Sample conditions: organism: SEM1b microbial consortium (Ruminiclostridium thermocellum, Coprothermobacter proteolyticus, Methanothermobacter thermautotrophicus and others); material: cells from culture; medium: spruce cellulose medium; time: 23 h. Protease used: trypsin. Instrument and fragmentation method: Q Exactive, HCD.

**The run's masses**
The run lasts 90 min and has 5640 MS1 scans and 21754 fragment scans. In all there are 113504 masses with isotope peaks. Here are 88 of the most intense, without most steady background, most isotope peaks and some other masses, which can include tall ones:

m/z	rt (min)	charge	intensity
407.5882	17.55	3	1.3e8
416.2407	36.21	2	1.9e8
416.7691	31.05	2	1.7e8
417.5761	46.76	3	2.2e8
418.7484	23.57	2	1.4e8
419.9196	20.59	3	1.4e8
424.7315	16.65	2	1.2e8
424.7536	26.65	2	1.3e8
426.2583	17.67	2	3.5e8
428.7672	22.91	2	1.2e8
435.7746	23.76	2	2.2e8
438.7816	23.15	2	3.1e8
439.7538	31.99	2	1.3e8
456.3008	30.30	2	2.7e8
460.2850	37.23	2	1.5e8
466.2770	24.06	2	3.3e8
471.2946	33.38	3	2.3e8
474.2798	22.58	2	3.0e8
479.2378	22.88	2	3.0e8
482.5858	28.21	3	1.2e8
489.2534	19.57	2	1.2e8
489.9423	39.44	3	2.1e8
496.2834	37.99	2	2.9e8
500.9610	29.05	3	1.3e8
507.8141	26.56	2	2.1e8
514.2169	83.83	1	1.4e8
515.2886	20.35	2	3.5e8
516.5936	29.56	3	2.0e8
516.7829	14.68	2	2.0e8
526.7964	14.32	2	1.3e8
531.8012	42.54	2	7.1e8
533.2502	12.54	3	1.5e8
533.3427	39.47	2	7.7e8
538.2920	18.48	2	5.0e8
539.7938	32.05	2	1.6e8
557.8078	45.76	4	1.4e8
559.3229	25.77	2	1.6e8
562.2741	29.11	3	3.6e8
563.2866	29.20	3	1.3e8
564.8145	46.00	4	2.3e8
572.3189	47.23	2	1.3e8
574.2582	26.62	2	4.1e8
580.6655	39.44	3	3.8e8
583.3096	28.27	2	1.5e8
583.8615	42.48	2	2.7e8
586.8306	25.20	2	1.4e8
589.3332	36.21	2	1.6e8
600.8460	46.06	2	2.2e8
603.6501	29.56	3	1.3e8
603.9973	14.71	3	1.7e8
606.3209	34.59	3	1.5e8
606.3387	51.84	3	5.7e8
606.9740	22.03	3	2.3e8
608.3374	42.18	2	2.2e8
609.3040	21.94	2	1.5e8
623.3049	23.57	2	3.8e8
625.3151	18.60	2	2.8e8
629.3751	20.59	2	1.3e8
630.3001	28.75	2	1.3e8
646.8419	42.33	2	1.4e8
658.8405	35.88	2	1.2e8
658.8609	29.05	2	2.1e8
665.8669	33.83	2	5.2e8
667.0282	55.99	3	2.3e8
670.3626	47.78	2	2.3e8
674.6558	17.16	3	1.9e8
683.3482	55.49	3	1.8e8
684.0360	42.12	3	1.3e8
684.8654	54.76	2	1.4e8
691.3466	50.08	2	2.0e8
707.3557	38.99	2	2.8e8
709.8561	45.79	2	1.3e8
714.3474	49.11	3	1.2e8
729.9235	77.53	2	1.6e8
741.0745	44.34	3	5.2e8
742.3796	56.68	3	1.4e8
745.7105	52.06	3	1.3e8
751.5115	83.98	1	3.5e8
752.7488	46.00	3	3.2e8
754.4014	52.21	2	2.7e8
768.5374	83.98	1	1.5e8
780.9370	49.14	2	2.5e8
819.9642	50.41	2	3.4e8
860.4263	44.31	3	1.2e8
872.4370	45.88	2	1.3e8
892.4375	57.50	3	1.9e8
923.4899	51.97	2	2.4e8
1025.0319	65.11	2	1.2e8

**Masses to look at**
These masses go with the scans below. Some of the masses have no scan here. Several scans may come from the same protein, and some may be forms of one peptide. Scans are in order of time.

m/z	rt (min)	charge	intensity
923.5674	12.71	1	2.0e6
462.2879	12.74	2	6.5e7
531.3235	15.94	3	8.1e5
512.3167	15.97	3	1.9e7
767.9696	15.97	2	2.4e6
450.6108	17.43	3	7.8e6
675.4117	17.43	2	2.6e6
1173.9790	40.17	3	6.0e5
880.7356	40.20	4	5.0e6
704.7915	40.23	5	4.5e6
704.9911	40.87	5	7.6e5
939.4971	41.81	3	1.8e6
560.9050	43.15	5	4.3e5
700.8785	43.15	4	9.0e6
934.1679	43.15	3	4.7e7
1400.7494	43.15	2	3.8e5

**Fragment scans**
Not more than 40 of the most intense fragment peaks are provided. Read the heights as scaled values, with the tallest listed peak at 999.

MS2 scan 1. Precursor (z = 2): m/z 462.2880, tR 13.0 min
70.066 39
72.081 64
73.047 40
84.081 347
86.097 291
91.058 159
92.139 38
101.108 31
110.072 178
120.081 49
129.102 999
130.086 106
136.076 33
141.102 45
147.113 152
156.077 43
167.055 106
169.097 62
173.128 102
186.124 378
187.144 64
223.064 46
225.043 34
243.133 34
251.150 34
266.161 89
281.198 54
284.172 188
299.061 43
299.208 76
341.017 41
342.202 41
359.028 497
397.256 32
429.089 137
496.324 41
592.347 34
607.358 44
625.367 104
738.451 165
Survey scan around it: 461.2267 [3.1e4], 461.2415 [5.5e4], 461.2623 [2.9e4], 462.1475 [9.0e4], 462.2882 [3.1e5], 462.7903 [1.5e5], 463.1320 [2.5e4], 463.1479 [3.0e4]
Candidate sequences:
1. GKIEVIHK	0.99
From: Malic protein NAD-binding protein (Cthe_0344, A3DCA3, Acetivibrio thermocellus)
Peaks accounted for:
mz,ion
72.081,immonium V
84.081,immonium K-17
86.097,immonium L/I
101.108,immonium K
110.072,immonium H
129.102,y1-18
130.086,y1-17
147.113,y1
169.097,b2-17
186.124,b2
266.161,y2-18
281.198,b3-18
284.172,y2
299.208,b3
342.202,internal IEV
397.256,y3
496.324,y4
607.358,y5-18
625.367,y5
738.451,y6

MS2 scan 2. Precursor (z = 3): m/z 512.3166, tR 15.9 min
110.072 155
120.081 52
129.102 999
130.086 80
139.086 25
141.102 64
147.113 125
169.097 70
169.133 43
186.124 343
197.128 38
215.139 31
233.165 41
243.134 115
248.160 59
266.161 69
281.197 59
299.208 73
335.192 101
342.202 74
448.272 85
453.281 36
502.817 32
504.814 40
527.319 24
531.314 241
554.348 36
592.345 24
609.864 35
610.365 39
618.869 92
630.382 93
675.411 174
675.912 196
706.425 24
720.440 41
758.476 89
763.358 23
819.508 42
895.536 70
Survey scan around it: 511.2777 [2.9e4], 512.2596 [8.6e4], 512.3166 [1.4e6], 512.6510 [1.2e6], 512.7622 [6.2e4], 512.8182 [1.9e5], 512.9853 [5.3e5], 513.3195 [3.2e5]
Against scan 1, this peptide measures about 611.37 Da heavier. Shared peaks include that scan's b2, b3 and y1. Shifted by that mass: scan 1's y2 to 895.536 (y8 here).
Candidate sequences:
1. GKIEVIHKVPVSTK	0.99
From: Malic protein NAD-binding protein (Cthe_0344, A3DCA3, Acetivibrio thermocellus)
Peaks accounted for:
mz,ion
110.072,immonium H
129.102,y1-18
130.086,y1-17
141.102,b3-18(2+)
147.113,y1
169.097,b2-17
169.133,internal VP-28
186.124,b2
197.128,internal VP
215.139,internal IE-28
243.134,internal IE
248.160,y2
266.161,y5(2+)
281.197,b3-18
299.208,b3
335.192,y3
342.202,internal IEV
448.272,y8(2+)
453.281,b8(2+)
502.817,b9(2+)
504.814,y9(2+)
527.319,b5
531.314,y5
554.348,y10(2+)
609.864,y11-18(2+)
610.365,y11-18(2+)+i
618.869,y11(2+)
630.382,y6
675.411,y12(2+)
675.912,y12(2+)+i
758.476,y7
895.536,y8

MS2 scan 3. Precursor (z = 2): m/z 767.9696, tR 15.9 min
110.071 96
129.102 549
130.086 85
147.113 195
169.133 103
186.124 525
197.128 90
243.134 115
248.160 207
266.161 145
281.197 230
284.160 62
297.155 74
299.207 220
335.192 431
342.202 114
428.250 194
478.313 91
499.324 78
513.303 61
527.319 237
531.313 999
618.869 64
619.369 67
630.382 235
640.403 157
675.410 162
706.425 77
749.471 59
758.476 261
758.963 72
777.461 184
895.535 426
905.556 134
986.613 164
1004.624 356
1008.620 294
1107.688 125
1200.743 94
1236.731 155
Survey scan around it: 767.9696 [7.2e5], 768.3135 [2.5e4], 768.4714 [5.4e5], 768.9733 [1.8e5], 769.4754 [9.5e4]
Same neutral mass as scan 2, in a different charge state and at about the same time. Recurring here: scan 2's y2, y3, y5, y6, y7, y8, y11(2+) and y12(2+).
Candidate sequences:
1. GKIEVIHKVPVSTK	0.99
From: Malic protein NAD-binding protein (Cthe_0344, A3DCA3, Acetivibrio thermocellus)
Peaks accounted for:
mz,ion
110.071,immonium H
129.102,y1-18
130.086,y1-17
147.113,y1
169.133,internal VP-28
186.124,b2
197.128,internal VP
243.134,internal IE
248.160,y2
266.161,internal HK
281.197,b3-18
284.160,internal PVS
299.207,b3
335.192,y3
342.202,internal IEV
428.250,b4
478.313,internal VIHK
499.324,a5
513.303,y5-18
527.319,b5
531.313,y5
618.869,y11(2+)
619.369,y11(2+)+i
630.382,y6
640.403,b6
675.410,y12(2+)
749.471,a7
758.476,y7
758.963,prec-18(2+)
777.461,b7
895.535,y8
905.556,b8
986.613,b9-18
1004.624,b9
1008.620,y9
1107.688,y10
1200.743,b11
1236.731,y11

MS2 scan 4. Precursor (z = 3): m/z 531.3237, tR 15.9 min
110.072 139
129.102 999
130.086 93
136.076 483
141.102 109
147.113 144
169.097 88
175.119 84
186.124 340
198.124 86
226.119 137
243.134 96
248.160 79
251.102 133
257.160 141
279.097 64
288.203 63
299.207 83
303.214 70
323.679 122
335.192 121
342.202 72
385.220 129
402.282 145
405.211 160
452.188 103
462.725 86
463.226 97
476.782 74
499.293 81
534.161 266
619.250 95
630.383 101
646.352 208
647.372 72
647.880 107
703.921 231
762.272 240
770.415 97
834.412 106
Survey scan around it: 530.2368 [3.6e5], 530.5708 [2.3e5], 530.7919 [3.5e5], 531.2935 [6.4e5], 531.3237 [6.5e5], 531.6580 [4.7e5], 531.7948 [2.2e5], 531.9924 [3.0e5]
Candidate sequences:
1. GKIEVIHK[+57.0215]VPVSTK	0.45
2. GKIEVIH[+57.0215]KVPVSTK	0.30
From: Malic protein NAD-binding protein (Cthe_0344, A3DCA3, Acetivibrio thermocellus), if the peptide is right
Peaks accounted for (best match):
mz,ion
110.072,immonium H
129.102,y1-18
130.086,y1-17
141.102,b3-18(2+)
147.113,y1
169.097,b2-17
186.124,b2
248.160,y2
299.207,b3
335.192,y3
342.202,internal IEV
476.782,y8(2+)
630.383,y6
703.921,y12(2+)

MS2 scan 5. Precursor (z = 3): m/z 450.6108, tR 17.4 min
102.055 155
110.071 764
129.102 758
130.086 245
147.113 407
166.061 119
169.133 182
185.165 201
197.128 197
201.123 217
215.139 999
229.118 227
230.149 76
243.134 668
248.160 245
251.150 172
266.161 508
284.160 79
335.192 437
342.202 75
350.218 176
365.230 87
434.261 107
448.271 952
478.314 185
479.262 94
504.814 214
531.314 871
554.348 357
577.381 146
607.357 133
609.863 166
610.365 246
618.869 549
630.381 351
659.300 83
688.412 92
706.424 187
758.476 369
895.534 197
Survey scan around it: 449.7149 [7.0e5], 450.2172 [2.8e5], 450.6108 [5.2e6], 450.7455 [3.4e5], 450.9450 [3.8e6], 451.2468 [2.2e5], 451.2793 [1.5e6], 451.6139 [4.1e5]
Relative to scan 3, this peptide measures about 185.11 Da lighter. Shared peaks include that scan's y1, y2, y3, y5, y6, y7, y8 and y11(2+). Shifted by that mass: scan 3's b4 to 243.134 (b2 here), b5 to 342.202 (b3 here).
Candidate sequences:
1. IEVIHKVPVSTK	0.99
From: Malic protein NAD-binding protein (Cthe_0344, A3DCA3, Acetivibrio thermocellus)
Peaks accounted for:
mz,ion
102.055,immonium E
110.071,immonium H
129.102,y1-18
130.086,y1-17
147.113,y1
169.133,internal VP-28
197.128,internal VP
201.123,internal EV-28
215.139,a2
229.118,internal EV
230.149,y2-18
243.134,b2
248.160,y2
251.150,internal IH
266.161,y5(2+)
284.160,internal PVS
335.192,y3
342.202,b3
350.218,internal VIH
365.230,internal HKV
434.261,y4
448.271,y8(2+)
478.314,internal VIHK
479.262,internal EVIH
504.814,y9(2+)
531.314,y5
554.348,y10(2+)
609.863,y11-18(2+)
610.365,y11-18(2+)+i
618.869,y11(2+)
630.381,y6
758.476,y7
895.534,y8

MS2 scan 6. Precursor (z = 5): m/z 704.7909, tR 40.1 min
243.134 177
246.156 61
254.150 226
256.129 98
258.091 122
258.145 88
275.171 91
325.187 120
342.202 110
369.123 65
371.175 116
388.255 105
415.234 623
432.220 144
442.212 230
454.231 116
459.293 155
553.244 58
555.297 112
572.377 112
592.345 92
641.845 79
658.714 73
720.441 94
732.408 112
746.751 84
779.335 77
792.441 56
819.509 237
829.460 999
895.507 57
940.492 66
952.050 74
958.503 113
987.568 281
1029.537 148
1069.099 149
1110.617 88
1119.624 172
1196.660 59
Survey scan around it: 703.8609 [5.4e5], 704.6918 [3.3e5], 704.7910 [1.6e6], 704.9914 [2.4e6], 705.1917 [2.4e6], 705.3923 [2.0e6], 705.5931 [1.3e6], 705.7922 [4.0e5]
Candidate sequences:
1. IEVIHKVPVSTKEELSLAYTPGVAEPC[+57.0215]LAIQK	0.99
From: Malic protein NAD-binding protein (Cthe_0344, A3DCA3, Acetivibrio thermocellus)
Peaks accounted for:
mz,ion
243.134,b2
254.150,internal PGV
256.129,internal TPG
258.091,internal PC[+57.0215]
258.145,y2-17
275.171,y2
325.187,internal PGVA
342.202,b3
371.175,internal PC[+57.0215]L
388.255,y3
415.234,y7(2+)
442.212,internal PC[+57.0215]LA
454.231,internal PGVAE
459.293,y4
555.297,internal PC[+57.0215]LAI
572.377,y5
592.345,b5
641.845,y12(2+)
658.714,b18(3+)
720.441,b6
732.408,y6
746.751,b20(3+)
819.509,b7
829.460,y7
895.507,b16(2+)
940.492,y8-18
952.050,b17(2+)
958.503,y8
987.568,b18(2+)
1029.537,y9
1069.099,b19(2+)
1119.624,b20(2+)
1196.660,b22(2+)

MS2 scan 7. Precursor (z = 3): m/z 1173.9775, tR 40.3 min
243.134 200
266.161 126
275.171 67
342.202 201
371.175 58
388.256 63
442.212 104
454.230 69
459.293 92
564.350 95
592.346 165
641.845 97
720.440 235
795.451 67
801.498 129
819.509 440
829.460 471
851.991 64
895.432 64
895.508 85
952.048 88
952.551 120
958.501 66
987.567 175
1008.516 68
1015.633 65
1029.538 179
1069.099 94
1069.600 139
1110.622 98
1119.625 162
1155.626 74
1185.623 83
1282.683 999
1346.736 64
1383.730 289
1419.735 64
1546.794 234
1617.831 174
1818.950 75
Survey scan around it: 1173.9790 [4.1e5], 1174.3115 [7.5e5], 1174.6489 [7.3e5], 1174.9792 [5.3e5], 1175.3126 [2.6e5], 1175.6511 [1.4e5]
Same neutral mass as scan 6, at another charge and at about the same time. The peaks in common include that scan's b20(2+), y2, y3, y4, y7, y8, y9 and y12(2+).
Candidate sequences:
1. IEVIHKVPVSTKEELSLAYTPGVAEPC[+57.0215]LAIQK	0.99
From: Malic protein NAD-binding protein (Cthe_0344, A3DCA3, Acetivibrio thermocellus)
Peaks accounted for:
mz,ion
243.134,b2
266.161,internal HK
275.171,y2
342.202,b3
371.175,internal PC[+57.0215]L
388.256,y3
442.212,internal PC[+57.0215]LA
454.230,internal PGVAE
459.293,y4
564.350,a5
592.346,b5
641.845,y12(2+)
720.440,b6
795.451,b14(2+)
801.498,b7-18
819.509,b7
829.460,y7
851.991,b15(2+)
895.508,b16(2+)
952.048,b17(2+)
952.551,b17(2+)+i
958.501,y8
987.567,b18(2+)
1015.633,b9
1029.538,y9
1069.099,b19(2+)
1069.600,b19(2+)+i
1110.622,b20-18(2+)
1119.625,b20(2+)
1185.623,y11
1282.683,y12
1383.730,y13
1546.794,y14
1617.831,y15

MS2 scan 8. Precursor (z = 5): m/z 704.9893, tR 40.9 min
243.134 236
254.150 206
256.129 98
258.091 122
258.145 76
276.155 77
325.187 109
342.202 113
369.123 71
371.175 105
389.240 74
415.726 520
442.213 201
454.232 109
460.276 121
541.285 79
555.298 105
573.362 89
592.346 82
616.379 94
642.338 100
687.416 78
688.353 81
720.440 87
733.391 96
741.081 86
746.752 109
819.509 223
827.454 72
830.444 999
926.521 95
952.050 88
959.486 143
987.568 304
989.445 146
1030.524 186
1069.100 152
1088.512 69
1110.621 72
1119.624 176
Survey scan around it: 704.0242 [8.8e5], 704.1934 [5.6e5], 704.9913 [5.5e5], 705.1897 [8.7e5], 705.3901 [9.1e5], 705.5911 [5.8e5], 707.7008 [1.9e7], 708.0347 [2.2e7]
Relative to scan 6, this peptide measures about 0.99 Da heavier. Recurring here: scan 6's b5, b6, b7, b17(2+), b18(2+), b19(2+), b20(2+) and b20(3+). Moved by the same mass: that scan's y2 to 276.155, y3 to 389.240, y4 to 460.276, y5 to 573.362, y6 to 733.391.
Candidate sequences:
1. IEVIHKVPVSTKEELSLAYTPGVAEPC[+57.0215]LAIQ[+0.9840]K	0.99
From: Malic protein NAD-binding protein (Cthe_0344, A3DCA3, Acetivibrio thermocellus)
Peaks accounted for:
mz,ion
243.134,b2
254.150,internal PGV
256.129,internal TPG
258.091,internal PC[+57.0215]
258.145,y2-18
276.155,y2
325.187,internal PGVA
342.202,b3
371.175,internal PC[+57.0215]L
389.240,y3
415.726,y7(2+)
442.213,internal PC[+57.0215]LA
454.232,internal PGVAE
460.276,y4
555.298,internal PC[+57.0215]LAI
573.362,y5
592.346,b5
642.338,y12(2+)
720.440,b6
733.391,y6
746.752,b20(3+)
819.509,b7
830.444,y7
952.050,b17(2+)
959.486,y8
987.568,b18(2+)
1030.524,y9
1069.100,b19(2+)
1110.621,b20-18(2+)
1119.624,b20(2+)

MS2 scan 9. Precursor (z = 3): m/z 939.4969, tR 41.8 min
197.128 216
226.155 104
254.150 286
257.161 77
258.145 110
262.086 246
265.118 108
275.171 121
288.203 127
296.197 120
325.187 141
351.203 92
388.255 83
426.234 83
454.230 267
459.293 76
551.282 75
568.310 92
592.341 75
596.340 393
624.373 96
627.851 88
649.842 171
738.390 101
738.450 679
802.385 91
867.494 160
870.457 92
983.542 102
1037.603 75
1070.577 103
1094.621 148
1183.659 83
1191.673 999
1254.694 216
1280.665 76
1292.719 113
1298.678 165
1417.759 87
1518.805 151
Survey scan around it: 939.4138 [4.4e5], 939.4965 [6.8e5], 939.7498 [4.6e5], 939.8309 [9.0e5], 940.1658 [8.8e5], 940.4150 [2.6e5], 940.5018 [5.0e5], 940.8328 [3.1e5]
Candidate sequences:
1. VPVSTKEELSLAYTP[+15.9949]GVAEPC[+57.0215]LAIQK	0.35
From: Malic protein NAD-binding protein (Cthe_0344, A3DCA3, Acetivibrio thermocellus), if the peptide is right
Peaks accounted for:
mz,ion
197.128,b2
257.161,y2-18
258.145,y2-17
275.171,y2
296.197,b3
388.255,y3
459.293,y4
627.851,b12(2+)
649.842,y12(2+)
870.457,b8
983.542,b9
1070.577,b10
1183.659,b11
1254.694,b12
1280.665,y12-18
1298.678,y12
1417.759,b13
1518.805,b14

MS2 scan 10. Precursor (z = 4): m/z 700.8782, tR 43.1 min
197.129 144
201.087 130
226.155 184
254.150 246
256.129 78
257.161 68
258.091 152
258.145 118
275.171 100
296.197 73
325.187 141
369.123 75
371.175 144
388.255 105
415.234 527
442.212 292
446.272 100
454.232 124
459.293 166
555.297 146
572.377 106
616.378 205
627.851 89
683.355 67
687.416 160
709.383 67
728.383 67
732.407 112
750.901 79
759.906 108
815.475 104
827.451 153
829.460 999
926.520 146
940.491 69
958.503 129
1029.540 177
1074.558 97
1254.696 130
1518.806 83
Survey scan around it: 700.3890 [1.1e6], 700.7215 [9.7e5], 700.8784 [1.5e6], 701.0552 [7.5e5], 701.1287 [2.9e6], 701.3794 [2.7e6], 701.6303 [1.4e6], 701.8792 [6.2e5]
Relative to scan 7, the neutral mass is about 719.43 Da lighter. Shared peaks include scan 7's y2, y3, y4, y7, y8 and y9. Moved by the same mass, divided by the ion's charge: scan 7's b18(2+) to 627.851 (b12(2+) here), b19(2+) to 709.383 (b13(2+) here), b20(2+) to 759.906 (b14(2+) here).
Candidate sequences:
1. VPVSTKEELSLAYTPGVAEPC[+57.0215]LAIQK	0.99
From: Malic protein NAD-binding protein (Cthe_0344, A3DCA3, Acetivibrio thermocellus)
Peaks accounted for:
mz,ion
197.129,b2
201.087,internal AE
254.150,internal PGV
256.129,internal TPG
257.161,y2-18
258.091,internal PC[+57.0215]
258.145,y2-17
275.171,y2
296.197,b3
325.187,internal PGVA
371.175,internal PC[+57.0215]L
388.255,y3
415.234,y7(2+)
442.212,internal PC[+57.0215]LA
454.232,internal PGVAE
459.293,y4
555.297,internal PC[+57.0215]LAI
572.377,y5
627.851,b12(2+)
683.355,internal PC[+57.0215]LAIQ
709.383,b13(2+)
732.407,y6
750.901,b14-18(2+)
759.906,b14(2+)
829.460,y7
940.491,y8-18
958.503,y8
1029.540,y9
1254.696,b12
1518.806,b14

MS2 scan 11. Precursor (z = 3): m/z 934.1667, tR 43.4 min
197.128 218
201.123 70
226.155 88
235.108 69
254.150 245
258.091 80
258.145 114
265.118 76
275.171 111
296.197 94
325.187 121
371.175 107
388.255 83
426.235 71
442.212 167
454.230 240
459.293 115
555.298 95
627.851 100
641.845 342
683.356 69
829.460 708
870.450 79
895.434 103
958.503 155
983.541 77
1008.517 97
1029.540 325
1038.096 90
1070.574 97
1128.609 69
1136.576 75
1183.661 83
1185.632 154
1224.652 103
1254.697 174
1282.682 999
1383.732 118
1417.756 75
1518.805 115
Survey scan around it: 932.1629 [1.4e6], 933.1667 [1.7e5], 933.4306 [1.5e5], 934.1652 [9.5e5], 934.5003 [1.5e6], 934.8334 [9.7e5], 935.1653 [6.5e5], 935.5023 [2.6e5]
Same neutral mass as scan 10, at another charge and at about the same time. Recurring here: scan 10's b12(2+), b14, y2, y3, y4, y7, y8 and y9.
Candidate sequences:
1. VPVSTKEELSLAYTPGVAEPC[+57.0215]LAIQK	0.99
From: Malic protein NAD-binding protein (Cthe_0344, A3DCA3, Acetivibrio thermocellus)
Peaks accounted for:
mz,ion
197.128,b2
201.123,internal LS
235.108,internal AY
254.150,internal PGV
258.091,internal PC[+57.0215]
258.145,y2-17
265.118,internal YT
275.171,y2
296.197,b3
325.187,internal PGVA
371.175,internal PC[+57.0215]L
388.255,y3
442.212,internal PC[+57.0215]LA
454.230,internal PGVAE
459.293,y4
555.298,internal PC[+57.0215]LAI
627.851,b12(2+)
641.845,y12(2+)
683.356,internal PC[+57.0215]LAIQ
829.460,y7
870.450,b8
958.503,y8
983.541,b9
1029.540,y9
1070.574,b10
1128.609,y10
1183.661,b11
1185.632,y11
1254.697,b12
1282.682,y12
1383.732,y13
1417.756,b13
1518.805,b14

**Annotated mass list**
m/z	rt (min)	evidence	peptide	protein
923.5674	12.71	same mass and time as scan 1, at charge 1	GKIEVIHK	Malic protein NAD-binding protein (A3DCA3)
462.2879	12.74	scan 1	GKIEVIHK	Malic protein NAD-binding protein (A3DCA3)
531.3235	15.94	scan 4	GKIEVIHK[+57.0215]VPVSTK (only a guess)	Malic protein NAD-binding protein (A3DCA3), if the peptide is right
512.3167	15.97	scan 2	GKIEVIHKVPVSTK	Malic protein NAD-binding protein (A3DCA3)
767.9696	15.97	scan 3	GKIEVIHKVPVSTK	Malic protein NAD-binding protein (A3DCA3)
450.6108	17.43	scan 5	IEVIHKVPVSTK	Malic protein NAD-binding protein (A3DCA3)
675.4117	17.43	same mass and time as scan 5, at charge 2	IEVIHKVPVSTK	Malic protein NAD-binding protein (A3DCA3)
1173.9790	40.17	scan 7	IEVIHKVPVSTKEELSLAYTPGVAEPC[+57.0215]LAIQK	Malic protein NAD-binding protein (A3DCA3)
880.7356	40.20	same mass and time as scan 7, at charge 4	IEVIHKVPVSTKEELSLAYTPGVAEPC[+57.0215]LAIQK	Malic protein NAD-binding protein (A3DCA3)
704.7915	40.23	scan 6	IEVIHKVPVSTKEELSLAYTPGVAEPC[+57.0215]LAIQK	Malic protein NAD-binding protein (A3DCA3)
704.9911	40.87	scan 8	IEVIHKVPVSTKEELSLAYTPGVAEPC[+57.0215]LAIQ[+0.9840]K	Malic protein NAD-binding protein (A3DCA3)
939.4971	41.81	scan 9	VPVSTKEELSLAYTP[+15.9949]GVAEPC[+57.0215]LAIQK (only a guess)	Malic protein NAD-binding protein (A3DCA3), if the peptide is right
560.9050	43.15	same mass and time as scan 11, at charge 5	VPVSTKEELSLAYTPGVAEPC[+57.0215]LAIQK	Malic protein NAD-binding protein (A3DCA3)
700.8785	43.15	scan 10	VPVSTKEELSLAYTPGVAEPC[+57.0215]LAIQK	Malic protein NAD-binding protein (A3DCA3)
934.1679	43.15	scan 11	VPVSTKEELSLAYTPGVAEPC[+57.0215]LAIQK	Malic protein NAD-binding protein (A3DCA3)
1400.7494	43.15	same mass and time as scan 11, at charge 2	VPVSTKEELSLAYTPGVAEPC[+57.0215]LAIQK	Malic protein NAD-binding protein (A3DCA3)

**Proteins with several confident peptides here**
- Scans 1, 2, 3, 5, 6, 7, 8, 10 and 11: 5 peptides of Malic protein NAD-binding protein (Cthe_0344, A3DCA3, Acetivibrio thermocellus). These scans cover residues 16-49 of its 390 residues. Scans 4 and 9 may belong here too.